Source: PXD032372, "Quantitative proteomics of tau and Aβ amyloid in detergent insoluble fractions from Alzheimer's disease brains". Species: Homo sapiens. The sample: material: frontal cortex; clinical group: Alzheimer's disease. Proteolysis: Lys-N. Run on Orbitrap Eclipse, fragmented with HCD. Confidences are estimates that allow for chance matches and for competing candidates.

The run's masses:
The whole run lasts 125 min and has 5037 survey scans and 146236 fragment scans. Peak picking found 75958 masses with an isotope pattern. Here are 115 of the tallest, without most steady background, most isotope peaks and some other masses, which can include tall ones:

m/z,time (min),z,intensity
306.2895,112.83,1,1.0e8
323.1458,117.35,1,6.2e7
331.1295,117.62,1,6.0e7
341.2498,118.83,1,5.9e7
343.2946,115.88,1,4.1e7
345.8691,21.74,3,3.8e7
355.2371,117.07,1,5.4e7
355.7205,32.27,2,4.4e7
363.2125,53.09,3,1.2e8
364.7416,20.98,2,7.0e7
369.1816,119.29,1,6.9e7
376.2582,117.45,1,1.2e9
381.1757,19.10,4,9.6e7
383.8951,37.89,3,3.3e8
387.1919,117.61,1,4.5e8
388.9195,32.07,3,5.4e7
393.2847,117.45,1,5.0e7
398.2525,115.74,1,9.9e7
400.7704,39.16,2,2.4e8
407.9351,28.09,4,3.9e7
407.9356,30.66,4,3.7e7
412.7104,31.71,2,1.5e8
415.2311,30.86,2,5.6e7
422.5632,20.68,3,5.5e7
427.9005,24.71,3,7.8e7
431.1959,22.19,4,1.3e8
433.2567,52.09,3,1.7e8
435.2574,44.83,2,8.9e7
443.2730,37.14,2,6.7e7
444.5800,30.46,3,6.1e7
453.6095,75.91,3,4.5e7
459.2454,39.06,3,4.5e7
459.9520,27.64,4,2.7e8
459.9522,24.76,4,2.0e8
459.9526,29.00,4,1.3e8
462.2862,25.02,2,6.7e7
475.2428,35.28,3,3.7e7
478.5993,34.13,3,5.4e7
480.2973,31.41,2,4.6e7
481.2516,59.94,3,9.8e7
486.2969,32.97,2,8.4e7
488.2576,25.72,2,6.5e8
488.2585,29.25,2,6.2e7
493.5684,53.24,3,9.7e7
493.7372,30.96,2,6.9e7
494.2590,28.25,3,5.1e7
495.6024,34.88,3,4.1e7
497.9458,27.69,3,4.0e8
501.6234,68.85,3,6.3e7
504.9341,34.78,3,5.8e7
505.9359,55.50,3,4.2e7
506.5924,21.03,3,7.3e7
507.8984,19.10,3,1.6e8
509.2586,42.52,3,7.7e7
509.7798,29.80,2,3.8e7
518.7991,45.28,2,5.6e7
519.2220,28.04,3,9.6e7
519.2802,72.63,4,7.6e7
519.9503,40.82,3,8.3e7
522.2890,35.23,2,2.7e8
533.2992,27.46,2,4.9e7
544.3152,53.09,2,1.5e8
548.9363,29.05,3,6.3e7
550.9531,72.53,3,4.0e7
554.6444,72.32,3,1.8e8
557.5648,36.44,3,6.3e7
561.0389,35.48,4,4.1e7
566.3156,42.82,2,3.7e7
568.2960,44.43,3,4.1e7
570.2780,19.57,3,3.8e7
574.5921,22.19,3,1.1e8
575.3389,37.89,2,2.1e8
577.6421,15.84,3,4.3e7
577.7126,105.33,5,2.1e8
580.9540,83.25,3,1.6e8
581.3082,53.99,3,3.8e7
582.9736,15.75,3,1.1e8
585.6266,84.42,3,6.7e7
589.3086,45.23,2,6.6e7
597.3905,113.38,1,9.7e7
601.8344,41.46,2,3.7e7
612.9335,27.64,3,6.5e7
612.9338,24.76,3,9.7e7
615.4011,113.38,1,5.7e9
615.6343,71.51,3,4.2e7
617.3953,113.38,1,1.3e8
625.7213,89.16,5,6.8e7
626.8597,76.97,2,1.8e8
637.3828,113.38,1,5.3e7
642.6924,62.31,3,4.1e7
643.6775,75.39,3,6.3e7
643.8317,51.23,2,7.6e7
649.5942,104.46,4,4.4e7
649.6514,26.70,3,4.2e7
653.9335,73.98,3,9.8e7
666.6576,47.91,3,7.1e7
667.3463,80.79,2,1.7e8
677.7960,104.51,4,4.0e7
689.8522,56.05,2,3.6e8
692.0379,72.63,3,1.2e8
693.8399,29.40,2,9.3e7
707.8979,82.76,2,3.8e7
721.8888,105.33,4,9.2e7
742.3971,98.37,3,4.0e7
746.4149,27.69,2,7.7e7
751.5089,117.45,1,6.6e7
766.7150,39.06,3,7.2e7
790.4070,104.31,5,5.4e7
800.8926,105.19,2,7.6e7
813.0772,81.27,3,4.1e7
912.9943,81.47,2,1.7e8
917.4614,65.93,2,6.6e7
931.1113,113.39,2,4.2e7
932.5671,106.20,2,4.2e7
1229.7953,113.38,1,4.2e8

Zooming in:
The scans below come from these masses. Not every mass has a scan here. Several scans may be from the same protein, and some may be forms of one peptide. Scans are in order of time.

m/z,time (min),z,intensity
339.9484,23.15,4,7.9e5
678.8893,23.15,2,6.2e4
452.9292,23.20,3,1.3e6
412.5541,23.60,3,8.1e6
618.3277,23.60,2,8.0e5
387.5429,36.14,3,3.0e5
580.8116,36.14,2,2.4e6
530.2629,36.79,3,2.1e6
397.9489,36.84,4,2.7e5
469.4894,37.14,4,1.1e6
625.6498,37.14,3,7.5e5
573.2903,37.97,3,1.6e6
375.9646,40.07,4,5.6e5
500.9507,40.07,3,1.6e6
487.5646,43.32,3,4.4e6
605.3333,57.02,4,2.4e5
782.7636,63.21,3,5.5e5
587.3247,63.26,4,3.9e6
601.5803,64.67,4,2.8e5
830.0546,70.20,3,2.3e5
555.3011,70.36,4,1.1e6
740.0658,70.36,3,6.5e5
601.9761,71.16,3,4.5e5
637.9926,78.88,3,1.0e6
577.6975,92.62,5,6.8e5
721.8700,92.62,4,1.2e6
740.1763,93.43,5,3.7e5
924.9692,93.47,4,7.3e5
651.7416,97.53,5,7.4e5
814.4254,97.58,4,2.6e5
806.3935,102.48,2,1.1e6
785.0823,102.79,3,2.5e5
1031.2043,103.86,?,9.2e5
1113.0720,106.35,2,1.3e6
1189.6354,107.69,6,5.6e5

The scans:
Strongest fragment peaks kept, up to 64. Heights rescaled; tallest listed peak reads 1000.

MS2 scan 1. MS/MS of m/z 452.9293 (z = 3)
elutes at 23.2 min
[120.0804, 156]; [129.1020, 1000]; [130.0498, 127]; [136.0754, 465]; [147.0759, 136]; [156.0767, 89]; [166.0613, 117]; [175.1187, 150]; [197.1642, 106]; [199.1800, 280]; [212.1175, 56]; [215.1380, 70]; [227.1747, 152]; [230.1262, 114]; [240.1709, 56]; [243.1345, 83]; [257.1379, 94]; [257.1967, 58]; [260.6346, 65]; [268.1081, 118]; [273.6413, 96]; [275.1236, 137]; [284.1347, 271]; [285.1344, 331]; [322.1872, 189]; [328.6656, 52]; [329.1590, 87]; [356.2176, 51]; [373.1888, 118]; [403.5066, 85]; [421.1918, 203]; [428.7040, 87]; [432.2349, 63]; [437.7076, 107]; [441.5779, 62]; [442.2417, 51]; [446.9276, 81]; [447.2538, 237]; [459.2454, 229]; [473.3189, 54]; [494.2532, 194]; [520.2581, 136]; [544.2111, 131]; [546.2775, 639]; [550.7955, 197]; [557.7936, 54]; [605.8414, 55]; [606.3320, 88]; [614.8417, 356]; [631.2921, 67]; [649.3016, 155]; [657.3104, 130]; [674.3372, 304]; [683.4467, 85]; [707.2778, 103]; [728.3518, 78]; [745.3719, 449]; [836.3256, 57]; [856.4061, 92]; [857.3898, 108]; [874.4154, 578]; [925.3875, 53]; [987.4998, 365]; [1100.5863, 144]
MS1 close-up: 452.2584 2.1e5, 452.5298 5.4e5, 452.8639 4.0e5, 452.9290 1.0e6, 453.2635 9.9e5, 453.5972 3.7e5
Candidate: KKLLEAQSHFR
Confidence: very strong
Protein: Spectrin alpha chain, non-erythrocytic 1 (SPTAN1, Q13813)
Fragment matches: b2^2+ at 129.1020 | y4 at 546.2775 | y7 at 874.4154 | y6 at 745.3719 | y8 at 987.4998 | y10^2+ at 614.8417 | internal HF at 285.1344 | y5 at 674.3372 | internal LL-CO at 199.1800 | p-NH3^3+ at 447.2538 | y3 at 459.2454 | y9^2+ at 550.7955 | y8^2+ at 494.2532 | y2 at 322.1872 | imm. F at 120.0804 | internal LL at 227.1747 | y1 at 175.1187 | y9 at 1100.5863 | y5-NH3 at 657.3104 | y6^2+ at 373.1888 | y3^2+ at 230.1262 | y7-NH3 at 857.3898 | y7^2+ at 437.7076 | y4^2+ at 273.6413 | internal HF-CO at 257.1379 | y7-H2O at 856.4061 | y10-NH3^2+ at 606.3320 | y5-NH3^2+ at 329.1590 | y7-H2O^2+ at 428.7040 | b6 at 683.4467 | internal LE at 243.1345 | p-H2O^3+ at 446.9276 | y6-NH3 at 728.3518 | internal LE-CO at 215.1380 | b2 at 257.1967 | b2-NH3 at 240.1709 | y10-H2O^2+ at 605.8414 | y5-H2O^2+ at 328.6656 | internal LLE at 356.2176

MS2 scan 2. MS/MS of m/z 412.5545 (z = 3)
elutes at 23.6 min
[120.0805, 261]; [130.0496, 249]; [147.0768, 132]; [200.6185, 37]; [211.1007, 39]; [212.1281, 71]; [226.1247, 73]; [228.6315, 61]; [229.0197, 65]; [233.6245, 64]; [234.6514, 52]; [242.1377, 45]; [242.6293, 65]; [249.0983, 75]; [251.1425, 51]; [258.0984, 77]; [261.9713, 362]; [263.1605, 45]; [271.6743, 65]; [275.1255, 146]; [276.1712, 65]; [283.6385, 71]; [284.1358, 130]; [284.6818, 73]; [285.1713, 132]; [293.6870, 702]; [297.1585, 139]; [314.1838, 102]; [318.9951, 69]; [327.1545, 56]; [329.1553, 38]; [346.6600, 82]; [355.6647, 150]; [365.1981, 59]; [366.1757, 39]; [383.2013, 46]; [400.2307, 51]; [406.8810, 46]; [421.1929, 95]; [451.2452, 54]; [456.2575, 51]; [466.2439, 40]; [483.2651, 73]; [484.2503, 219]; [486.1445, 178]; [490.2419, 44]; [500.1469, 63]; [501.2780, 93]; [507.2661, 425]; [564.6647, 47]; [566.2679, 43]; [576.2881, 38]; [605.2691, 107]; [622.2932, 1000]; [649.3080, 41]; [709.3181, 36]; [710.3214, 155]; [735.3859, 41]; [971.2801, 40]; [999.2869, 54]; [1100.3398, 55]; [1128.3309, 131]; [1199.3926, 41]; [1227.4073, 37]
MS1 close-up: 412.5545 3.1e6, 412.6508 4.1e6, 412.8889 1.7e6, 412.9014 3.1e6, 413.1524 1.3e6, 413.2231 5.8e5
Candidate: KRDTIN[+0.9840]GRFQ
Confidence: very strong
Protein: Spectrin alpha chain, non-erythrocytic 1 (SPTAN1, Q13813)
Fragment matches: y5 at 622.2932 | y4 at 507.2661 | imm. F at 120.0805 | y1-NH3 at 130.0496 | b4-NH3 at 484.2503 | y1 at 147.0768 | y5-NH3 at 605.2691 | b4 at 501.2780 | b4-H2O at 483.2651 | b4-NH3^2+ at 242.6293 | b6^2+ at 365.1981 | b3 at 400.2307 | b4^2+ at 251.1425 | b3-NH3 at 383.2013 | p-NH3^3+ at 406.8810 | b4-H2O^2+ at 242.1377 | y4-NH3 at 490.2419 | internal N[+0.9840]GR at 329.1553 | b3^2+ at 200.6185

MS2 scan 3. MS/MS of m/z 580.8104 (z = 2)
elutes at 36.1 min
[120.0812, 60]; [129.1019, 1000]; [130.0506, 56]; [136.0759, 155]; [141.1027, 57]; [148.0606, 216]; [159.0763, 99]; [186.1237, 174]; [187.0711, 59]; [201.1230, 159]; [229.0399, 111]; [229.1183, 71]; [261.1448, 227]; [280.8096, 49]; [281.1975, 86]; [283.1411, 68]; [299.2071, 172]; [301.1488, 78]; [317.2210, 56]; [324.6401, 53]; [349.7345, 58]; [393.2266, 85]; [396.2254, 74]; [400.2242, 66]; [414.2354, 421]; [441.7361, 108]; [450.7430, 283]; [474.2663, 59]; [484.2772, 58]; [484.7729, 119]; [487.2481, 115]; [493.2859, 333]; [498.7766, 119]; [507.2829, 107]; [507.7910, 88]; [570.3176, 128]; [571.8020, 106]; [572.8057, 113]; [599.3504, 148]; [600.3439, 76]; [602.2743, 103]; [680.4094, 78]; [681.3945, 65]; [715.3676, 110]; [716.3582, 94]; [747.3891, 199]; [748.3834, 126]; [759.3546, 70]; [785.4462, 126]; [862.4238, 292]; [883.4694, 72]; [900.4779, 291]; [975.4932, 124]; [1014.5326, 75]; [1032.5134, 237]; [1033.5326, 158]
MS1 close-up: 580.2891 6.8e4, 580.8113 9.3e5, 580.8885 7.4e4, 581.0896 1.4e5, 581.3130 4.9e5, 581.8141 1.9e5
Candidate: KGLN[+0.9840]GKVSDLE
Confidence: very strong
Protein: Spectrin alpha chain, non-erythrocytic 1 (SPTAN1, Q13813)
Fragment matches: b4 at 414.2354 | y8 at 862.4238 | b9 at 900.4779 | b9^2+ at 450.7430 | y10 at 1032.5134 | y2 at 261.1448 | y1 at 148.0606 | y7 at 747.3891 | b2 at 186.1237 | b3 at 299.2071 | internal LN[+0.9840]-CO at 201.1230 | b6 at 599.3504 | b8 at 785.4462 | y9 at 975.4932 | b10-NH3^2+ at 498.7766 | b9-H2O^2+ at 441.7361 | b10^2+ at 507.2829 | p-H2O^2+ at 571.8020 | b3-H2O at 281.1975 | b8^2+ at 393.2266 | internal N[+0.9840]GK at 301.1488 | b7-H2O at 680.4094 | b4-H2O at 396.2254 | internal LN[+0.9840] at 229.1183 | b7-NH3 at 681.3945 | y1-H2O at 130.0506

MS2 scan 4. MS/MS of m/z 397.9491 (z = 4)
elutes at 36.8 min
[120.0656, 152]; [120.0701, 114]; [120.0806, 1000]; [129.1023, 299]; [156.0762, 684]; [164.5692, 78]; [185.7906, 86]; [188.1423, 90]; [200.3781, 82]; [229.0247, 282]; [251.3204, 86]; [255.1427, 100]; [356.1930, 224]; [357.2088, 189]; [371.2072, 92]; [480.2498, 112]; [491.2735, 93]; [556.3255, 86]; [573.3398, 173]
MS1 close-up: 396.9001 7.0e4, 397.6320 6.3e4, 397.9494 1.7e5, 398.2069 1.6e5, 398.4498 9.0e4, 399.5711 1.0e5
Candidate: KKHEAFETDFTVH
Confidence: strong
Protein: Spectrin alpha chain, non-erythrocytic 1 (SPTAN1, Q13813)
Fragment matches: imm. F at 120.0806 | y1 at 156.0762 | b2^2+ at 129.1023 | y3 at 356.1930 | y2 at 255.1427 | b6^2+ at 371.2072

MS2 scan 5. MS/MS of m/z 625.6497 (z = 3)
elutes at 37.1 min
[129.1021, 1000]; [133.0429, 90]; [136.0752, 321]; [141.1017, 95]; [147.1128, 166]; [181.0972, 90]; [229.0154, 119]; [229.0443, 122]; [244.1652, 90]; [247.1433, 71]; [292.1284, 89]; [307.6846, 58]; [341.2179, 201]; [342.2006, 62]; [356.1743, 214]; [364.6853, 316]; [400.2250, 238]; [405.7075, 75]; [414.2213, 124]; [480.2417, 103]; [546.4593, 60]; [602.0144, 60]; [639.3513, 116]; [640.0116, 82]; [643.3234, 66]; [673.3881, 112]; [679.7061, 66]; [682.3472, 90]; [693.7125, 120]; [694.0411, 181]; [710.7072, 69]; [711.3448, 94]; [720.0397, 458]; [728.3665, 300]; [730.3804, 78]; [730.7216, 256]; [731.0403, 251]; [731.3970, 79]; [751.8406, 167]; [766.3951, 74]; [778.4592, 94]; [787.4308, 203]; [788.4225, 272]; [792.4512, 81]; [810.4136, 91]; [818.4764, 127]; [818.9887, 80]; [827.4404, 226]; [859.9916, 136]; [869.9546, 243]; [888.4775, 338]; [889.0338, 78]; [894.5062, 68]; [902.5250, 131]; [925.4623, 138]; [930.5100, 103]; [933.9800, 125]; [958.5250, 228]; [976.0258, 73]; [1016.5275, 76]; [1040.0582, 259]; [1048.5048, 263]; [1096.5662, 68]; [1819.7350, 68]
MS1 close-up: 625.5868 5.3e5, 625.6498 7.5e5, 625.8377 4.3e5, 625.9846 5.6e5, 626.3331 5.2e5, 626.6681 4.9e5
Candidate: KDRVNDVC[+57.0215]TNGQDLIK
Confidence: very strong
Protein: Spectrin alpha chain, non-erythrocytic 1 (SPTAN1, Q13813)
Fragment matches: y1-H2O at 129.1021 | y8 at 888.4775 | b6^2+ at 364.6853 | b6 at 728.3665 | y9 at 1048.5048 | b3 at 400.2250 | b7 at 827.4404 | b6-NH3^2+ at 356.1743 | y7 at 787.4308 | b13^2+ at 751.8406 | y1 at 147.1128 | b7^2+ at 414.2213 | y6 at 673.3881 | b6-NH3 at 711.3448 | b7-NH3 at 810.4136 | imm. C(cam) at 133.0429 | b7-NH3^2+ at 405.7075 | internal DLI at 342.2006

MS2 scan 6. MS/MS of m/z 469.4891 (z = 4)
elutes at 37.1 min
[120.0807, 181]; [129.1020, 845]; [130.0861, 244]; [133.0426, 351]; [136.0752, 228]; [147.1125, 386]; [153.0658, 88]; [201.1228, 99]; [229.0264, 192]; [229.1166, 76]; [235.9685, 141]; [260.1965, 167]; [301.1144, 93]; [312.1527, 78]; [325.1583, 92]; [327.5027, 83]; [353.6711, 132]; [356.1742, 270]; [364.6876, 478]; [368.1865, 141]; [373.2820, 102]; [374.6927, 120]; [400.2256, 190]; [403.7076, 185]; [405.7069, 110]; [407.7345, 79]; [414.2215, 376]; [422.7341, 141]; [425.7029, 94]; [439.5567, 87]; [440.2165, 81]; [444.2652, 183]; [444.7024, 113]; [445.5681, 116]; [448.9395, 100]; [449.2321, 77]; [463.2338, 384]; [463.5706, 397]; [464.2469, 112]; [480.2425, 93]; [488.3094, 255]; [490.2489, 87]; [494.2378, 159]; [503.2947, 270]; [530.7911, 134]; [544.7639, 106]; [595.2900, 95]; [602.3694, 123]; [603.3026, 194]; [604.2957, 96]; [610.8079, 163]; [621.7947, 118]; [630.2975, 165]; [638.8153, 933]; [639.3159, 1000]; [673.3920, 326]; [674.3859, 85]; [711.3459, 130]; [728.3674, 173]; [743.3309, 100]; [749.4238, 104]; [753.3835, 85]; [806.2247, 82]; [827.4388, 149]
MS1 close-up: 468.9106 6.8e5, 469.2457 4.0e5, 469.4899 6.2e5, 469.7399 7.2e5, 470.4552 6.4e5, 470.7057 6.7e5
The same neutral mass as scan 5, in a different charge state and at about the same time. Shared peaks include scan 5's b3, b6, b6^2+, b7, b7^2+, y1 and y6.
Candidate: KDRVNDVC[+57.0215]TNGQDLIK
Confidence: very strong
Protein: Spectrin alpha chain, non-erythrocytic 1 (SPTAN1, Q13813)
Fragment matches: y1-H2O at 129.1020 | b6^2+ at 364.6876 | y1 at 147.1125 | b7^2+ at 414.2215 | imm. C(cam) at 133.0426 | y6 at 673.3920 | b6-NH3^2+ at 356.1742 | y4 at 488.3094 | y1-NH3 at 130.0861 | b3 at 400.2256 | b6 at 728.3674 | y2 at 260.1965 | b11^2+ at 630.2975 | b8^2+ at 494.2378 | b7 at 827.4388 | b6-NH3 at 711.3459 | b7-NH3^2+ at 405.7069 | b9^2+ at 544.7639 | y3 at 373.2820 | b13-NH3^2+ at 743.3309 | internal GQD at 301.1144

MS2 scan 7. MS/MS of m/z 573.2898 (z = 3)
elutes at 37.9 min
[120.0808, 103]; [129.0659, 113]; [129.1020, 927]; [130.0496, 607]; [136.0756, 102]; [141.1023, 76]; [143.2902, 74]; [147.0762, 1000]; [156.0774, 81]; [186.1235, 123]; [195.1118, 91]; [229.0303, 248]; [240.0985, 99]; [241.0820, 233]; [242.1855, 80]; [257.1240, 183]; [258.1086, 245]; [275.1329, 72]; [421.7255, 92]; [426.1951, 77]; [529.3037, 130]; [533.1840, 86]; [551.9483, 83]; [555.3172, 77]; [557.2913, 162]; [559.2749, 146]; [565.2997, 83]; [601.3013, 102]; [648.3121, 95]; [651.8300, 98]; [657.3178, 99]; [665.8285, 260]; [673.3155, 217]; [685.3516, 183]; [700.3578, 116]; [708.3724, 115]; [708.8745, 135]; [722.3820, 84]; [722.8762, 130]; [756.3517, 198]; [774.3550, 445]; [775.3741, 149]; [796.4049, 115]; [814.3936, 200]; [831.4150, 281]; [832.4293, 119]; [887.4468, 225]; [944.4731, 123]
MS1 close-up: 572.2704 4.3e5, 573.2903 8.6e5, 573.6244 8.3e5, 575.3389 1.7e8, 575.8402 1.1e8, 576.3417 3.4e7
Candidate: KLSDDNTIGKEEIQQ
Confidence: very strong
Protein: Spectrin alpha chain, non-erythrocytic 1 (SPTAN1, Q13813)
Fragment matches: y1 at 147.0762 | y1-NH3 at 130.0496 | b7 at 774.3550 | y7 at 831.4150 | b12^2+ at 665.8285 | y2-NH3 at 258.1086 | b8 at 887.4468 | b6 at 673.3155 | y7-NH3 at 814.3936 | b7-H2O at 756.3517 | y2-H2O at 257.1240 | b5 at 559.2749 | b9 at 944.4731 | internal GK at 186.1235 | y1-H2O at 129.0659 | b11^2+ at 601.3013 | b12-NH3^2+ at 657.3178 | b13^2+ at 722.3820 | b2 at 242.1855 | y2 at 275.1329

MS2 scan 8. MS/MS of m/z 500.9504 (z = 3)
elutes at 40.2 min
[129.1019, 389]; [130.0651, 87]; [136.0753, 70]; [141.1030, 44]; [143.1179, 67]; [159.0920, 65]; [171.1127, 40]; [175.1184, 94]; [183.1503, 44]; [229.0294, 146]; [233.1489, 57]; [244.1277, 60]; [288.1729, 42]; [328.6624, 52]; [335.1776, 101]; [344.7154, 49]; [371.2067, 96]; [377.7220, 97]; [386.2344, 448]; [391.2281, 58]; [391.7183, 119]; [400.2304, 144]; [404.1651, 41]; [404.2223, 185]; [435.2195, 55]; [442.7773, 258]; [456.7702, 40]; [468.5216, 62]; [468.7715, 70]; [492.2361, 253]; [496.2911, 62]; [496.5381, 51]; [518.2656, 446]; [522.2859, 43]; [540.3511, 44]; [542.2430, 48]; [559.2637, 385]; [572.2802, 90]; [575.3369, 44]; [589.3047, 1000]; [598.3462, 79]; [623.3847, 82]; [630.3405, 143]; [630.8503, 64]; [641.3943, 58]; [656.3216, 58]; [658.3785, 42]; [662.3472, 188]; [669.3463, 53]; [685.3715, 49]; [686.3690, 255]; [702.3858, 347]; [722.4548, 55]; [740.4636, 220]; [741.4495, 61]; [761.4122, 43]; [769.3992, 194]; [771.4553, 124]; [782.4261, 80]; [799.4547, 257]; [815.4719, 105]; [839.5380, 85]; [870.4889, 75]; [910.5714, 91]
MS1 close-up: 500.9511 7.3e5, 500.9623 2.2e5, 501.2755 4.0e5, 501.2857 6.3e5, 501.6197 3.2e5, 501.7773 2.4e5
Candidate: KRWSQLLANSAAR
Confidence: very strong
Protein: Spectrin alpha chain, non-erythrocytic 1 (SPTAN1, Q13813)
Fragment matches: y6 at 589.3047 | y5 at 518.2656 | y7 at 702.3858 | b6 at 799.4547 | b5 at 686.3690 | y4 at 404.2223 | b6^2+ at 400.2304 | a6 at 771.4553 | b6-NH3^2+ at 391.7183 | y8 at 815.4719 | b5-NH3^2+ at 335.1776 | y1 at 175.1184 | y6-NH3 at 572.2802 | b6-NH3 at 782.4261 | imm. W at 159.0920 | b6-H2O^2+ at 391.2281 | b5-NH3 at 669.3463 | a5 at 658.3785 | b7^2+ at 456.7702
Further peaks fit a co-eluting peptide: KVLQATVVAVGSGSKG, charge 3, m/z 500.96; its peaks: y5 at 435.2195 | y6 at 492.2361 | b5 at 540.3511 | b6 at 641.3943 | y8 at 662.3472 | b7 at 740.4636 | y9 at 761.4122 | b9 at 910.5714

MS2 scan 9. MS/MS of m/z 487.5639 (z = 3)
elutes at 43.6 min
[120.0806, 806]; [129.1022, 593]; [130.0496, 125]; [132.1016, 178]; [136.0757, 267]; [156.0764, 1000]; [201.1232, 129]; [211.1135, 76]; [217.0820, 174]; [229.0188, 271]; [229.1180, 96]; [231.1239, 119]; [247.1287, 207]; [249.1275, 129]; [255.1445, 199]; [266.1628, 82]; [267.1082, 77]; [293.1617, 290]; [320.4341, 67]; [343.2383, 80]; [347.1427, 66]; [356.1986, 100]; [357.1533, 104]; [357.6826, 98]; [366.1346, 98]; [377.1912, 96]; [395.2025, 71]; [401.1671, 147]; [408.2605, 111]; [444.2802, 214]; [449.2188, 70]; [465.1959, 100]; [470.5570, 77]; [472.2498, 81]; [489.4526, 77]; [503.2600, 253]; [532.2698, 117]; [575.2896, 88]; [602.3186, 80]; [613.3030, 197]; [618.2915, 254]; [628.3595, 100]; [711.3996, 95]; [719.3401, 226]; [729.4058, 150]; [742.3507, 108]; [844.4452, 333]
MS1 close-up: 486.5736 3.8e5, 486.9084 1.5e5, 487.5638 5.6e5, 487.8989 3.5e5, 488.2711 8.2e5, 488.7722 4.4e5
Relative to scan 4, this peptide measures about 128.10 Da lighter. The peaks in common include that scan's y1, y2 and y3.
Candidate: KHEAFETDFTVH
Confidence: very strong
Protein: Spectrin alpha chain, non-erythrocytic 1 (SPTAN1, Q13813)
Fragment matches: y1 at 156.0764 | imm. F at 120.0806 | y5 at 618.2915 | y4 at 503.2600 | y6 at 719.3401 | y2 at 255.1445 | b5 at 613.3030 | internal TD at 217.0820 | internal TV at 201.1232 | b6 at 742.3507 | y3 at 356.1986 | internal TDFT at 465.1959 | b3-H2O at 377.1912 | b2 at 266.1628 | internal HE at 267.1082 | b3 at 395.2025 | b4-NH3 at 449.2188

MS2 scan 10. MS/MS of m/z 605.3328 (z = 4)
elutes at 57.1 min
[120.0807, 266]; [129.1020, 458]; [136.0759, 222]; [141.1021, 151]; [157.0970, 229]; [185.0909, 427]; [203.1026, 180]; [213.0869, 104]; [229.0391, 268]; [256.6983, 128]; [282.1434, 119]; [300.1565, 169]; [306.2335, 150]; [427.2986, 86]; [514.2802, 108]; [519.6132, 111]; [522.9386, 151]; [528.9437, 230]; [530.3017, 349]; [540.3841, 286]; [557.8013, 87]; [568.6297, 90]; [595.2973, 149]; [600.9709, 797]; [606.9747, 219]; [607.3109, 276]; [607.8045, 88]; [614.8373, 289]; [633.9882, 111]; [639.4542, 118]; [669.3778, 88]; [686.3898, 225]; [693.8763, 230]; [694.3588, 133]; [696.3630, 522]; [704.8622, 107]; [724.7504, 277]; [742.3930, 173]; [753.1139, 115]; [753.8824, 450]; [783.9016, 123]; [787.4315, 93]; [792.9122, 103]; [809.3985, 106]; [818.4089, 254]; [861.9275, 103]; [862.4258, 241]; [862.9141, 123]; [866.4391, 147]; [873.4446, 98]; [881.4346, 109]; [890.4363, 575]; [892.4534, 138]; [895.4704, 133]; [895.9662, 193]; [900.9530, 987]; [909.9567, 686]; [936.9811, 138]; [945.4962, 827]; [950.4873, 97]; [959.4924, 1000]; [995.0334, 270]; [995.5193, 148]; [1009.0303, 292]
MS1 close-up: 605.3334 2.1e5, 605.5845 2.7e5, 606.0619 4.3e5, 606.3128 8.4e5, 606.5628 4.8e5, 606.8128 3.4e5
Candidate: KK[+57.0215]LLVGSEDYGRDLTGVQNLR
Confidence: moderate
Protein: Spectrin alpha chain, non-erythrocytic 1 (SPTAN1, Q13813), if the peptide is right
Fragment matches: y16^2+ at 890.4363 | y12^2+ at 696.3630 | y13^2+ at 753.8824 | y4 at 530.3017 | b18^2+ at 1009.0303 | y11^2+ at 614.8373 | b4 at 540.3841 | y14^2+ at 818.4089 | b12-NH3^2+ at 693.8763 | y6 at 686.3898 | imm. Y at 136.0759 | b16^2+ isotope at 895.9662 | b16^2+ at 895.4704 | b5 at 639.4542 | y16-H2O^2+ at 881.4346 | b9^2+ at 514.2802 | y14-H2O^2+ at 809.3985 | y15^2+ at 861.9275 | y7 at 787.4315 | y6-NH3 at 669.3778 | b3 at 427.2986

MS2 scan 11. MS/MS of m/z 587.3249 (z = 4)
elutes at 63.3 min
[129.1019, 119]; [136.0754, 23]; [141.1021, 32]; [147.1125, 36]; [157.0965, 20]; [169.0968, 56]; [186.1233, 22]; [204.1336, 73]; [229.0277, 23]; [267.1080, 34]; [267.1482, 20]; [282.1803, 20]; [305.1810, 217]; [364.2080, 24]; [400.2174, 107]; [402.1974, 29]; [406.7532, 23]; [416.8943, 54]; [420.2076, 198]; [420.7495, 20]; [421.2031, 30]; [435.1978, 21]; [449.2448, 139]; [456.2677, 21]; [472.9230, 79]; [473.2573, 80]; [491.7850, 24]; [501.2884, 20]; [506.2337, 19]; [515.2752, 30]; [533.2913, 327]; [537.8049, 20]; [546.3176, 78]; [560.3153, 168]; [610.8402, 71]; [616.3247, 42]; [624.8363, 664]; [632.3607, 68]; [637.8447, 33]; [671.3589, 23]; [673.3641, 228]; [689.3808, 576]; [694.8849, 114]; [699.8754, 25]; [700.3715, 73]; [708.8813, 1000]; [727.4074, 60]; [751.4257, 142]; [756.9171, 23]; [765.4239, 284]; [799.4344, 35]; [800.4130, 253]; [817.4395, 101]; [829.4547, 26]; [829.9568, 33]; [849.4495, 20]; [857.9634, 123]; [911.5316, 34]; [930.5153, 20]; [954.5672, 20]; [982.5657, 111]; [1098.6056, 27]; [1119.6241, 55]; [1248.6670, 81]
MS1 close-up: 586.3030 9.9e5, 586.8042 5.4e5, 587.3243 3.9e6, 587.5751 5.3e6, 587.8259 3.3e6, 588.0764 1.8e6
Candidate: KRLEAELAAHEPAIQGVLDTGK
Confidence: very strong
Protein: Spectrin alpha chain, non-erythrocytic 1 (SPTAN1, Q13813)
Fragment matches: b13^2+ at 708.8813 | b11^2+ at 624.8363 | y7 at 689.3808 | y5 at 533.2913 | b14^2+ at 765.4239 | y8-NH3 at 800.4130 | b12^2+ at 673.3641 | y3 at 305.1810 | y4 at 420.2076 | b10^2+ at 560.3153 | b12^3+ at 449.2448 | b16^2+ at 857.9634 | y1-H2O at 129.1019 | b9 at 982.5657 | y8-H2O^2+ at 400.2174 | y8 at 817.4395 | b11 at 1248.6670 | b13^3+ isotope at 473.2573 | b13^3+ at 472.9230 | b13-NH3^2+ at 700.3715 | y2 at 204.1336 | y6 at 632.3607 | b6 at 727.4074 | internal PA at 169.0968 | b10 at 1119.6241 | b11^3+ at 416.8943 | b11-NH3^2+ at 616.3247 | y1 at 147.1125 | y8-H2O at 799.4344 | b8 at 911.5316 | internal HE at 267.1080 | b15^2+ isotope at 829.9568 | internal PA-CO at 141.1021 | y4-H2O at 402.1974 | y11 at 1098.6056 | b15^2+ at 829.4547 | b13-H2O^2+ at 699.8754 | b9^2+ at 491.7850 | b6^2+ at 364.2080 | b14-NH3^2+ at 756.9171 | y2-H2O at 186.1233 | b8^2+ at 456.2677 | internal AHEP at 435.1978 | y9 at 930.5153 | b7^2+ at 420.7495 | internal PAI at 282.1803 | b16-NH3^2+ at 849.4495 | internal GV at 157.0965 | y5^2+ at 267.1482 | y10^2+ at 501.2884 | a9 at 954.5672

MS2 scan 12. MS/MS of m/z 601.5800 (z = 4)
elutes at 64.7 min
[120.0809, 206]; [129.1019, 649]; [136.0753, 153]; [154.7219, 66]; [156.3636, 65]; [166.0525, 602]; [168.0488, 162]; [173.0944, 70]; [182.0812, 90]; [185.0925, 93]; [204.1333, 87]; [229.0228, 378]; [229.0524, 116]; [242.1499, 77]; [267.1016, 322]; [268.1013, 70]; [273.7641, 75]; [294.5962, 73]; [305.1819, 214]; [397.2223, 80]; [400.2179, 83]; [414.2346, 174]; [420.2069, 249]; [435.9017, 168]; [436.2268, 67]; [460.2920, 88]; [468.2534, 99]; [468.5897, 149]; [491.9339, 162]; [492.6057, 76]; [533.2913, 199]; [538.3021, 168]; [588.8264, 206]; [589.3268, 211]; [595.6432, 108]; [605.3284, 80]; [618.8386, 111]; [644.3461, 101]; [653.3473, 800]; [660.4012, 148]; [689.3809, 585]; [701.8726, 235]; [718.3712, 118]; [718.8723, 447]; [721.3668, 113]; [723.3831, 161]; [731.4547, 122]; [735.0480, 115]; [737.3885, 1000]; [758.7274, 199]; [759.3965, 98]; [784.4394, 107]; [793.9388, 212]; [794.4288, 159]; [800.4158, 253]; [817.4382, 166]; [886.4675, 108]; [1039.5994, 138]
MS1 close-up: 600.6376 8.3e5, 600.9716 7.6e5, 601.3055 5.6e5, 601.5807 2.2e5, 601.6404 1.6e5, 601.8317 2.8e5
Candidate: KRLEAE[+57.0215]LAAHEPAIQGVLDTGK
Confidence: very weak
Other possibilities: KRLE[+57.0215]AELAAHEPAIQGVLDTGK - very weak; K[+57.0215]RLEAELAAHEPAIQGVLDTGK - very weak
Same sequence; the site is what is uncertain.
Protein: Spectrin alpha chain, non-erythrocytic 1 (SPTAN1, Q13813), if the peptide is right
Fragment matches under the best match: b13^2+ at 737.3885 | b11^2+ at 653.3473 | y1-H2O at 129.1019 | y7 at 689.3809 | y8-NH3 at 800.4158 | y4 at 420.2069 | b12^2+ at 701.8726 | y3 at 305.1819 | b14^2+ at 793.9388 | b10^2+ isotope at 589.3268 | b10^2+ at 588.8264 | y5 at 533.2913 | b11^3+ at 435.9017 | y8 at 817.4382 | b13^3+ at 491.9339 | b12^3+ isotope at 468.5897 | b9 at 1039.5994 | y14^2+ at 718.3712 | b16^2+ at 886.4675 | b6 at 784.4394 | b11-H2O^2+ at 644.3461 | b12^3+ at 468.2534 | y2 at 204.1333 | y8-H2O^2+ at 400.2179 | y12-H2O^2+ at 605.3284 | internal IQ at 242.1499

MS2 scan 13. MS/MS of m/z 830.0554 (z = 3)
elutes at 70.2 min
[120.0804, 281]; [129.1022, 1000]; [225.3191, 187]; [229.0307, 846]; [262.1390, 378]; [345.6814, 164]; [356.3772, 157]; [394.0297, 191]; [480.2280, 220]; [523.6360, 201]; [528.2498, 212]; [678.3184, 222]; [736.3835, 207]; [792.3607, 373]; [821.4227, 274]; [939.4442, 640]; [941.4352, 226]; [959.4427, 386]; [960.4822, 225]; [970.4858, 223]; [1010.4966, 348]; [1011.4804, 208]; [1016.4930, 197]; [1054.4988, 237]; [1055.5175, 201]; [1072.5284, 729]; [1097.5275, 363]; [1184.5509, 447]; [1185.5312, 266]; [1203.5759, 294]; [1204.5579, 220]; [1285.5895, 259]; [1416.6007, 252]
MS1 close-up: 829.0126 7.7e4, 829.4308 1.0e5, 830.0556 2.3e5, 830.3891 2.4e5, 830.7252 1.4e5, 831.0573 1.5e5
Candidate: KDLNSQADSLMTSSAFDTSQVKD
Confidence: strong
Protein: Spectrin alpha chain, non-erythrocytic 1 (SPTAN1, Q13813)
Fragment matches: b10 at 1072.5284 | y8 at 939.4442 | y11 at 1184.5509 | b9 at 959.4427 | y2 at 262.1390 | y7 at 792.3607 | y10 at 1097.5275 | y9 at 1010.4966 | b11 at 1203.5759 | imm. F at 120.0804 | y12 at 1285.5895 | b10-H2O at 1054.4988 | b9-H2O at 941.4352 | b9^2+ at 480.2280 | b10-NH3^2+ at 528.2498 | b10-NH3 at 1055.5175

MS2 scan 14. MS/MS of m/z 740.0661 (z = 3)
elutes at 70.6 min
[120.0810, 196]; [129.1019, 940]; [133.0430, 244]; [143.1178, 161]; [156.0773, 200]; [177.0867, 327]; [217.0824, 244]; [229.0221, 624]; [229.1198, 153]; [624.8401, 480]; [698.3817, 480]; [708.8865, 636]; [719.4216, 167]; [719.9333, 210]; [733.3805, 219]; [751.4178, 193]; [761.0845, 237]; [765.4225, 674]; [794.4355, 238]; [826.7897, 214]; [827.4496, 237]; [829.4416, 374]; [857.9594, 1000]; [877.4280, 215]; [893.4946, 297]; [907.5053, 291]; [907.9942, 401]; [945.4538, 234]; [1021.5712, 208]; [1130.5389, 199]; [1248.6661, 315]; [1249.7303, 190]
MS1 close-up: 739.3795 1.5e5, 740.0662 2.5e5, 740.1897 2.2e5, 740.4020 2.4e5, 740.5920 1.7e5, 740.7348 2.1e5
Against scan 11, this peptide measures about 128.09 Da lighter. Recurring here: that scan's b11, b11^2+, b13^2+, b14^2+, b15^2+ and b16^2+. Shifted by that mass: that scan's y3 to 177.0867 (y2 here).
Candidate: KRLEAELAAHEPAIQGVLDTG
Confidence: strong
Protein: Spectrin alpha chain, non-erythrocytic 1 (SPTAN1, Q13813)
Fragment matches: b16^2+ at 857.9594 | b14^2+ at 765.4225 | b13^2+ at 708.8865 | b11^2+ at 624.8401 | b15^2+ at 829.4416 | y2 at 177.0867 | b11 at 1248.6661 | b17^2+ at 907.5053 | b19^2+ at 1021.5712

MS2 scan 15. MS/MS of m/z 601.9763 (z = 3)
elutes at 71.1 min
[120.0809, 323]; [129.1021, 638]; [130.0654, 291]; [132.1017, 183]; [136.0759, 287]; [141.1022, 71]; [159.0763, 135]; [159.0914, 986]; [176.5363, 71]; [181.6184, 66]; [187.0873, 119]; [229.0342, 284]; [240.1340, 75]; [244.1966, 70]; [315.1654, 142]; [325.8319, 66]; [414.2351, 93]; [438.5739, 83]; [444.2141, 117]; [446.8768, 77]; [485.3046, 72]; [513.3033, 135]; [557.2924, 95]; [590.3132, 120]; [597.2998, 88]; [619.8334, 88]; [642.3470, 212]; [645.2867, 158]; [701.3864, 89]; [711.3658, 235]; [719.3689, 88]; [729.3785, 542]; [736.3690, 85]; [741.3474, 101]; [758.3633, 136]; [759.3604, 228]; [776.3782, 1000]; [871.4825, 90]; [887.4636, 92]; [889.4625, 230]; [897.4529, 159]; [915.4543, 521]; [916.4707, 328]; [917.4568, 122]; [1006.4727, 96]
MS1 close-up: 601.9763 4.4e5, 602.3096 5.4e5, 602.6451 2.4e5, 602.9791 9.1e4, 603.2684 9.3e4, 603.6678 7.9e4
Candidate: KADVVESWIGEKENSL
Confidence: very strong
Protein: Spectrin alpha chain, non-erythrocytic 1 (SPTAN1, Q13813)
Fragment matches: y7 at 776.3782 | imm. W at 159.0914 | b7 at 729.3785 | b8 at 915.4543 | b7-H2O at 711.3658 | y8 at 889.4625 | y7-NH3 at 759.3604 | b6 at 642.3470 | y1 at 132.1017 | b8-H2O at 897.4529 | b3 at 315.1654 | y7-H2O at 758.3633 | b5 at 513.3033 | y5 at 590.3132 | y4-H2O at 444.2141 | b4 at 414.2351 | a8 at 887.4636 | a7 at 701.3864 | b13^2+ at 736.3690 | a5 at 485.3046

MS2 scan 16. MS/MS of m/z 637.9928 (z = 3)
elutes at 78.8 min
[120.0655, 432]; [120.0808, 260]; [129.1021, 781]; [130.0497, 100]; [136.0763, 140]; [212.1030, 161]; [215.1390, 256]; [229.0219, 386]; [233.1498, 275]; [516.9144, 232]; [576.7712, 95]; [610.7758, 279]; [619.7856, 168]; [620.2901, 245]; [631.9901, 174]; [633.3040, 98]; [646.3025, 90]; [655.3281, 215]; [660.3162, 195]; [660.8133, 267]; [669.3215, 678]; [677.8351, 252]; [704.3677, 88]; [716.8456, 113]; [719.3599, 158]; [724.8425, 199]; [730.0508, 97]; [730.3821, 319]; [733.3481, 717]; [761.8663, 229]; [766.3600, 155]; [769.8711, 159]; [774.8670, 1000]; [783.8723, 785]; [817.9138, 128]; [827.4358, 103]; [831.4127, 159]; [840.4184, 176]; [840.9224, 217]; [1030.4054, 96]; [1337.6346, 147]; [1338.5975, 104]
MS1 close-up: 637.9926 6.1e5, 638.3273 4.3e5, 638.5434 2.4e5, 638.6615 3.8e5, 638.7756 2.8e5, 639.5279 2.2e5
Candidate: KTDDYGRDLSSVQTLLT
Confidence: strong
Protein: Spectrin alpha chain, non-erythrocytic 1 (SPTAN1, Q13813)
Fragment matches: b14-H2O^2+ at 774.8670 | b14^2+ at 783.8723 | b13^2+ at 733.3481 | b12^2+ at 669.3215 | y1 at 120.0655 | b11-H2O^2+ at 610.7758 | y2 at 233.1498 | b12-NH3^2+ at 660.8133 | y2-H2O at 215.1390 | b11^2+ isotope at 620.2901 | b15^2+ isotope at 840.9224 | b13-NH3^2+ at 724.8425 | b12-H2O^2+ at 660.3162 | b15^2+ at 840.4184 | p-H2O^3+ at 631.9901 | b11^2+ at 619.7856 | b15-H2O^2+ at 831.4127 | b12 at 1337.6346 | imm. Y at 136.0763

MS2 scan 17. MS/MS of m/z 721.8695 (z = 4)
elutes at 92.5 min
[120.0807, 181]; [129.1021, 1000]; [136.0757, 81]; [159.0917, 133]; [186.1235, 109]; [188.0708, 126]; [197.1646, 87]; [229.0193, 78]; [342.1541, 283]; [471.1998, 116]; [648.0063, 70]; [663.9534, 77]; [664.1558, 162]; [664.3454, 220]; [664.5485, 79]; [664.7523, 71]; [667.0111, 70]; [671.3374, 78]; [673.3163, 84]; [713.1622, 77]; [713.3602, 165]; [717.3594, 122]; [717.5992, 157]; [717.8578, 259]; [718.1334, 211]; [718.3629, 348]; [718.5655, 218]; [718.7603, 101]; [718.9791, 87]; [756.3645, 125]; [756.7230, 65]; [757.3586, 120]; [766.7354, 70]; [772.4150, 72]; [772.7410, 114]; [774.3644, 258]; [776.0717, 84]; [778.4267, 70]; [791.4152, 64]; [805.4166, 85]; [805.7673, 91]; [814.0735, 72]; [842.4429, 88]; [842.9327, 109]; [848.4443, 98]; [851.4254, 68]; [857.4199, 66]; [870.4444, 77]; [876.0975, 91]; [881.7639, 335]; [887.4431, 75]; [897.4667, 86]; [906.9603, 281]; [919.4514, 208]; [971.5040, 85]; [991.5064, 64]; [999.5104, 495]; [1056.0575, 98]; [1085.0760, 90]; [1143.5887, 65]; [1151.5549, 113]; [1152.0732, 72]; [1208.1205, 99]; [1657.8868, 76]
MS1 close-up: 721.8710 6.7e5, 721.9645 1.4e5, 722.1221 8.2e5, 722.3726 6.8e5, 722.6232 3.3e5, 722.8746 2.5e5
Against scan 7, the neutral mass is about 1166.60 Da heavier. Recurring here: scan 7's b6, b7 and b8.
Candidate: KLSDDNTIGKEEIQQRLAQFVEHW
Confidence: strong
Protein: Spectrin alpha chain, non-erythrocytic 1 (SPTAN1, Q13813)
Fragment matches: y16^2+ at 999.5104 | y22^3+ at 881.7639 | y2 at 342.1541 | y14^2+ at 906.9603 | b7 at 774.3644 | y23^3+ at 919.4514 | imm. F at 120.0807 | b13-H2O^2+ at 713.3602 | p-NH3^4+ at 717.5992 | imm. W at 159.0917 | b7-H2O at 756.3645 | p-H2O^4+ at 717.3594 | y3 at 471.1998 | y17^2+ at 1056.0575 | b22^3+ at 848.4443 | y13^2+ at 842.4429 | b21^3+ at 805.4166 | b6 at 673.3163 | y19^3+ at 776.0717 | b8 at 887.4431 | b20^3+ at 772.4150

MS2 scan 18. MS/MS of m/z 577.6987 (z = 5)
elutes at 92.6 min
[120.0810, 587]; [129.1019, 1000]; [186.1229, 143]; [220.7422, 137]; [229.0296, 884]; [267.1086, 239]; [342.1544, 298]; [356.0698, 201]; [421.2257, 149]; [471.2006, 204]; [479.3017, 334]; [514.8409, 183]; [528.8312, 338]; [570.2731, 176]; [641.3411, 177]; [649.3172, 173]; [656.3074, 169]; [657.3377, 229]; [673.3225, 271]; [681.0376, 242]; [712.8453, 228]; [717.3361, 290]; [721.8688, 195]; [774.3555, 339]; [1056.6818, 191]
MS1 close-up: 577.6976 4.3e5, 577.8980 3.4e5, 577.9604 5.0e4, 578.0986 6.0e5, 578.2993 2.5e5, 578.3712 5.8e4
The same neutral mass as scan 17, at another charge and at about the same time. Recurring here: scan 17's b6, b7, y2 and y3.
Candidate: KLSDDNTIGKEEIQQRLAQFVEHW
Confidence: strong
Protein: Spectrin alpha chain, non-erythrocytic 1 (SPTAN1, Q13813)
Fragment matches: imm. F at 120.0810 | b7 at 774.3555 | y2 at 342.1544 | y5 at 717.3361 | b6 at 673.3225 | y10^2+ at 657.3377 | y11-NH3^2+ at 712.8453 | y3 at 471.2006 | p^4+ at 721.8688 | y4 at 570.2731

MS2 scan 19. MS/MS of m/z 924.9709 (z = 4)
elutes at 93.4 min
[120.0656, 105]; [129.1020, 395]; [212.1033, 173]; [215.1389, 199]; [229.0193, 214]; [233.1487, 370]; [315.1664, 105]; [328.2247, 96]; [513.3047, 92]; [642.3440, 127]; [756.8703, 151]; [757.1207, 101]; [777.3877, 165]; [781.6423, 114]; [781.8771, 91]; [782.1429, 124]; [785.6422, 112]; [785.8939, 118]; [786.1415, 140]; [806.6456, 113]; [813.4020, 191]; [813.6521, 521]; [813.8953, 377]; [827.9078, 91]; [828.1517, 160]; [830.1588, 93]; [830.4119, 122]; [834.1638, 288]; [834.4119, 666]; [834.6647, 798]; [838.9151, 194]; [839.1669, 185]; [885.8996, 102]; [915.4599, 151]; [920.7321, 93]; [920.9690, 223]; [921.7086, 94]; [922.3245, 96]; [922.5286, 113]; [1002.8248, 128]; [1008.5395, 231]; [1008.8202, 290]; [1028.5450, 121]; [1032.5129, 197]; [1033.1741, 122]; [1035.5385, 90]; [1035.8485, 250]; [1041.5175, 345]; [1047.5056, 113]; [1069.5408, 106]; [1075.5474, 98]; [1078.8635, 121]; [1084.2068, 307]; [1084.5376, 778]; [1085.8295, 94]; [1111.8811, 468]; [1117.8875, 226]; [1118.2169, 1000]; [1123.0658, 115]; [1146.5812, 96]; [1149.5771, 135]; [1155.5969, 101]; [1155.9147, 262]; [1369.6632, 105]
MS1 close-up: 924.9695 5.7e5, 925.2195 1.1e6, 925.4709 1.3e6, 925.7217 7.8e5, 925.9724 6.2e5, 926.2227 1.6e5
Compared with scan 15, the neutral mass is about 1892.95 Da heavier. The peaks in common include that scan's b3, b5, b6 and b8.
Candidate: KADVVESWIGEKENSLKTDDYGRDLSSVQTLLT
Confidence: strong
Protein: Spectrin alpha chain, non-erythrocytic 1 (SPTAN1, Q13813)
Fragment matches: b29^3+ isotope at 1084.5376 | y2 at 233.1487 | b28^3+ at 1041.5175 | b29^3+ at 1084.2068 | b30^3+ at 1117.8875 | y2-H2O at 215.1389 | b8 at 915.4599 | b6 at 642.3440 | b9 at 1028.5450 | b20^2+ at 1123.0658 | y1 at 120.0656 | b3 at 315.1664 | b31^3+ at 1155.5969 | y3-H2O at 328.2247 | p-NH3^4+ at 920.7321 | b5 at 513.3047 | b15-H2O^2+ at 827.9078

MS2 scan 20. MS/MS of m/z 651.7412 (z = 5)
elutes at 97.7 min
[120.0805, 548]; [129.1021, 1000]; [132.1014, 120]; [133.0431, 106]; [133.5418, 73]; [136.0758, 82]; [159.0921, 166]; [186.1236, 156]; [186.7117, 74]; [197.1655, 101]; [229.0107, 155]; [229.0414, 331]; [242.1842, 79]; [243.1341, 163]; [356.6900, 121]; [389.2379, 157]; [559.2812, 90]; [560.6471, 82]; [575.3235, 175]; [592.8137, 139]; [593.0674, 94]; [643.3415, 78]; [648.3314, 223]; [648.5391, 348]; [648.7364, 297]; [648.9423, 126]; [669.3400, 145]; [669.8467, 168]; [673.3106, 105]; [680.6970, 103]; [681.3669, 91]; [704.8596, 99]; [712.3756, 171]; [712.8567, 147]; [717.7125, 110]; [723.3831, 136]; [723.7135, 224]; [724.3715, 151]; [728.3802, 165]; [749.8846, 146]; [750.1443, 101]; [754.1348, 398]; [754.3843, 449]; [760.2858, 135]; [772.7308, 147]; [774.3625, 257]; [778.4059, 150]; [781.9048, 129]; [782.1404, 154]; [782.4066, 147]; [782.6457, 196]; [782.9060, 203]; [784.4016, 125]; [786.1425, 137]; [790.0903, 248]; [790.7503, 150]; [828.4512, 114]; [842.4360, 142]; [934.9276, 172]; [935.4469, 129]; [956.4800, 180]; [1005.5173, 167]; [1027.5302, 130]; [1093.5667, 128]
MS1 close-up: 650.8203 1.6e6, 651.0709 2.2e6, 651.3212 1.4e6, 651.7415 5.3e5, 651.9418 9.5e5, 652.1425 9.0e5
Compared with scan 18, this peptide measures about 370.21 Da heavier. The peaks in common include scan 18's b6 and b7. Moved by the same mass, divided by the ion's charge: that scan's y2 to 712.3756 (y5 here), y10^2+ to 842.4360 (y13^2+ here).
Candidate: KLSDDNTIGKEEIQQRLAQFVEHWKEL
Confidence: very strong
Protein: Spectrin alpha chain, non-erythrocytic 1 (SPTAN1, Q13813)
Fragment matches: imm. F at 120.0805 | b7 at 774.3625 | y19^3+ at 790.0903 | b19^3+ isotope at 723.7135 | p-NH3^5+ at 648.3314 | y4 at 575.3235 | y5 at 712.3756 | imm. W at 159.0921 | y17^3+ at 728.3802 | y2-H2O at 243.1341 | y3 at 389.2379 | y13^2+ at 842.4360 | b19^3+ at 723.3831 | y16^2+ at 1027.5302 | y5^2+ at 356.6900 | y1 at 132.1014 | b6 at 673.3106 | b18^3+ at 680.6970 | b5 at 559.2812 | b2 at 242.1842

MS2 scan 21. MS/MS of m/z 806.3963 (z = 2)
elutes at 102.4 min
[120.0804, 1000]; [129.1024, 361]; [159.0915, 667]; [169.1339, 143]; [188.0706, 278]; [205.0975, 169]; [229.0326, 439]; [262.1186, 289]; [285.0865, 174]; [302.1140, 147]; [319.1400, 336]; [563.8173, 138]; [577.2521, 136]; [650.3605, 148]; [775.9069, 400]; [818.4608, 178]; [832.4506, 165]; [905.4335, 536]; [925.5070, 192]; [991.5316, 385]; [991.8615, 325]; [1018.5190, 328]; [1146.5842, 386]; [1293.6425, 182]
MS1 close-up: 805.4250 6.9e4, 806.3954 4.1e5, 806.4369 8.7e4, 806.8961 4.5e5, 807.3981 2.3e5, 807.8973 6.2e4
Candidate: KLDENSAFLQFNW
Confidence: strong
Protein: Spectrin alpha chain, non-erythrocytic 1 (SPTAN1, Q13813)
Fragment matches: imm. F at 120.0804 | imm. W at 159.0915 | b8 at 905.4335 | b10 at 1146.5842 | y2 at 319.1400 | b9 at 1018.5190 | internal FN at 262.1186 | b11 at 1293.6425 | y1 at 205.0975 | y2-NH3 at 302.1140

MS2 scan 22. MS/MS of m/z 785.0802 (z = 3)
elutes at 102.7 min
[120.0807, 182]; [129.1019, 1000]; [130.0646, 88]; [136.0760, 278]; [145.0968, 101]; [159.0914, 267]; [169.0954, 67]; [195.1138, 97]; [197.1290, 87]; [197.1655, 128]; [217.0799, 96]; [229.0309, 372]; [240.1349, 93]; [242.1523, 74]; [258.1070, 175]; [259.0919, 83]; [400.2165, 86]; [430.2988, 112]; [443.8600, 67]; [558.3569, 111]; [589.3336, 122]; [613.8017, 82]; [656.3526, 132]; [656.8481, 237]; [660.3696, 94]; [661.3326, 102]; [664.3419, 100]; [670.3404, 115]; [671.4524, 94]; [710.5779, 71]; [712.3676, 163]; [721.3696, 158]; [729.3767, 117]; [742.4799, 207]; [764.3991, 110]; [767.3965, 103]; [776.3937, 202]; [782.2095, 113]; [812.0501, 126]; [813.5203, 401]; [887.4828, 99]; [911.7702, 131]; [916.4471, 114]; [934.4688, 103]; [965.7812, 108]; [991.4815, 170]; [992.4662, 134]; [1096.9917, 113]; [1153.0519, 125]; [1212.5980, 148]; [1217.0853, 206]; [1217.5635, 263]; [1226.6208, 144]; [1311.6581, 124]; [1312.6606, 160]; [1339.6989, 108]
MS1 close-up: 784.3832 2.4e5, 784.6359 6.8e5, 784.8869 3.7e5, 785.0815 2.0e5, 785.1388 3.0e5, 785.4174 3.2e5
Candidate: KM[+15.9949]TLVASEDYGDTLAAIQGLLK
Confidence: strong
Protein: Spectrin alpha chain, non-erythrocytic 1 (SPTAN1, Q13813)
Fragment matches: y1-H2O at 129.1019 | y8 at 813.5203 | imm. Y at 136.0760 | y7 at 742.4799 | b9 at 991.4815 | b5 at 589.3336 | y4 at 430.2988 | y5 at 558.3569 | b6 at 660.3696 | y6 at 671.4524

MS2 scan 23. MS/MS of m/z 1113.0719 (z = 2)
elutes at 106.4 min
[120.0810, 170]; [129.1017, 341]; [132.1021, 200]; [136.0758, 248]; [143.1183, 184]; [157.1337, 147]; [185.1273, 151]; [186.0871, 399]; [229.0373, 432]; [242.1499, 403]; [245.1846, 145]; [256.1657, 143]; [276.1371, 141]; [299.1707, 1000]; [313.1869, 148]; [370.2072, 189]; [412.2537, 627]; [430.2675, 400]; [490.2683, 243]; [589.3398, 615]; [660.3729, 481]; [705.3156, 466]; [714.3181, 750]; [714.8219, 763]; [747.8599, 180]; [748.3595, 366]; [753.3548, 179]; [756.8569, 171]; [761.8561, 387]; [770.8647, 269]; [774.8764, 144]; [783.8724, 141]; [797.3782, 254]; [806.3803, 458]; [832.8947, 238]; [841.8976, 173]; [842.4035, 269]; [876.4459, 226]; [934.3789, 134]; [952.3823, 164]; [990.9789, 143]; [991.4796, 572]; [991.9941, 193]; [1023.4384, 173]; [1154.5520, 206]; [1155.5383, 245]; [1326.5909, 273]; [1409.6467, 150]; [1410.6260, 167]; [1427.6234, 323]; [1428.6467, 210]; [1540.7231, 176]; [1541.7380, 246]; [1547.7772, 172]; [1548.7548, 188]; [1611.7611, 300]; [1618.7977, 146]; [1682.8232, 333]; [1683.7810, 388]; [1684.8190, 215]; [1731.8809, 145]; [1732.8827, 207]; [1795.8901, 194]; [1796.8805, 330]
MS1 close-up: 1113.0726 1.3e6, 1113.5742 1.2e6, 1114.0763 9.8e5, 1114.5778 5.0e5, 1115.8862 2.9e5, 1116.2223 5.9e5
Against scan 22, the neutral mass is about 128.09 Da lighter. Shared peaks include scan 22's b5, b6 and b9. Moved by the same mass: that scan's y5 to 430.2675 (y4 here).
Candidate: KM[+15.9949]TLVASEDYGDTLAAIQGLL
Confidence: very strong
Protein: Spectrin alpha chain, non-erythrocytic 1 (SPTAN1, Q13813)
Fragment matches: internal IQG at 299.1707 | b13^2+ isotope at 714.8219 | b13^2+ at 714.3181 | y4-H2O at 412.2537 | b5 at 589.3398 | b9 at 991.4796 | b6 at 660.3729 | b13-H2O^2+ at 705.3156 | b15^2+ at 806.3803 | internal IQ at 242.1499 | y4 at 430.2675 | internal QG at 186.0871 | b14-H2O^2+ at 761.8561 | b16 at 1682.8232 | b17 isotope at 1796.8805 | b13 at 1427.6234 | b15 at 1611.7611 | b12 at 1326.5909 | b14^2+ at 770.8647 | b16^2+ isotope at 842.4035 | b15-H2O^2+ at 797.3782 | imm. Y at 136.0758 | b14 isotope at 1541.7380 | b4 at 490.2683 | b16-H2O^2+ at 832.8947 | b8 at 876.4459 | b17-CH4SO isotope at 1732.8827 | b10 at 1154.5520 | y1 at 132.1021 | b17 at 1795.8901 | internal AIQG at 370.2072 | y15-NH3 at 1548.7548 | b14 at 1540.7231 | b16^2+ at 841.8976 | y15-H2O at 1547.7772 | b13-NH3 at 1410.6260 | internal LA at 185.1273 | b13-H2O at 1409.6467 | b3-CH4SO at 313.1869 | internal LA-CO at 157.1337 | y16-H2O at 1618.7977 | b17-CH4SO at 1731.8809 | y2 at 245.1846 | b19^2+ at 990.9789 | internal LAA at 256.1657 | b2 at 276.1371

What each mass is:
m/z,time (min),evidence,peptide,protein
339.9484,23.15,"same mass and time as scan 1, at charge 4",KKLLEAQSHFR,SPTAN1
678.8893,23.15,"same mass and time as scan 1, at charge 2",KKLLEAQSHFR,SPTAN1
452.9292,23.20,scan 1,KKLLEAQSHFR,SPTAN1
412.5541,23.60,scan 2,KRDTIN[+0.9840]GRFQ,SPTAN1
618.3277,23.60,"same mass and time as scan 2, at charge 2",KRDTIN[+0.9840]GRFQ,SPTAN1
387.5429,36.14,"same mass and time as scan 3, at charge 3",KGLN[+0.9840]GKVSDLE,SPTAN1
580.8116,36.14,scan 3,KGLN[+0.9840]GKVSDLE,SPTAN1
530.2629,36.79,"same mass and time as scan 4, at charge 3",KKHEAFETDFTVH,SPTAN1
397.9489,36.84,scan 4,KKHEAFETDFTVH,SPTAN1
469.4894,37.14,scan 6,KDRVNDVC[+57.0215]TNGQDLIK,SPTAN1
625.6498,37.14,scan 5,KDRVNDVC[+57.0215]TNGQDLIK,SPTAN1
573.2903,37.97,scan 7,KLSDDNTIGKEEIQQ,SPTAN1
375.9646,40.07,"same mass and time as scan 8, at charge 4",KRWSQLLANSAAR,SPTAN1
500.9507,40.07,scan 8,KRWSQLLANSAAR,SPTAN1
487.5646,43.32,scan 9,KHEAFETDFTVH,SPTAN1
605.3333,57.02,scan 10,KK[+57.0215]LLVGSEDYGRDLTGVQNLR (uncertain),"SPTAN1, if the peptide is right"
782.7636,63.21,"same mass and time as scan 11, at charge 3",KRLEAELAAHEPAIQGVLDTGK,SPTAN1
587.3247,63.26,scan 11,KRLEAELAAHEPAIQGVLDTGK,SPTAN1
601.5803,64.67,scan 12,KRLEAE[+57.0215]LAAHEPAIQGVLDTGK (only a guess),"SPTAN1, if the peptide is right"
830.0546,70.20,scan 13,KDLNSQADSLMTSSAFDTSQVKD,SPTAN1
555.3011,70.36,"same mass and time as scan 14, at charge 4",KRLEAELAAHEPAIQGVLDTG,SPTAN1
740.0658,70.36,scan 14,KRLEAELAAHEPAIQGVLDTG,SPTAN1
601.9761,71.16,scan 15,KADVVESWIGEKENSL,SPTAN1
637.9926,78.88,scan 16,KTDDYGRDLSSVQTLLT,SPTAN1
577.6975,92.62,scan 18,KLSDDNTIGKEEIQQRLAQFVEHW,SPTAN1
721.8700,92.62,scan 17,KLSDDNTIGKEEIQQRLAQFVEHW,SPTAN1
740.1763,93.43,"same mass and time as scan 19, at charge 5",KADVVESWIGEKENSLKTDDYGRDLSSVQTLLT,SPTAN1
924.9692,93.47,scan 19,KADVVESWIGEKENSLKTDDYGRDLSSVQTLLT,SPTAN1
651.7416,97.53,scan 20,KLSDDNTIGKEEIQQRLAQFVEHWKEL,SPTAN1
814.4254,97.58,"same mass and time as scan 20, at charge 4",KLSDDNTIGKEEIQQRLAQFVEHWKEL,SPTAN1
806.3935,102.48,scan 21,KLDENSAFLQFNW,SPTAN1
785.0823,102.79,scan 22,KM[+15.9949]TLVASEDYGDTLAAIQGLLK,SPTAN1
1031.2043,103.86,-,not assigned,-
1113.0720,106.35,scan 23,KM[+15.9949]TLVASEDYGDTLAAIQGLL,SPTAN1
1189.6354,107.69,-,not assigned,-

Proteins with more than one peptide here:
- Scans 1, 2, 3, 4, 5, 6, 7, 8, 9, 11, 13, 14, 15, 16, 17, 18, 19, 20, 21, 22 and 23: 19 peptides of Spectrin alpha chain, non-erythrocytic 1 (SPTAN1, Q13813). These scans cover residues 1715-1747, 1807-1855, 1889-1938, 1952-1962, 1971-2016, 2063-2075 and 2077-2087 of its 2472 residues. Scans 10 and 12 may belong here too.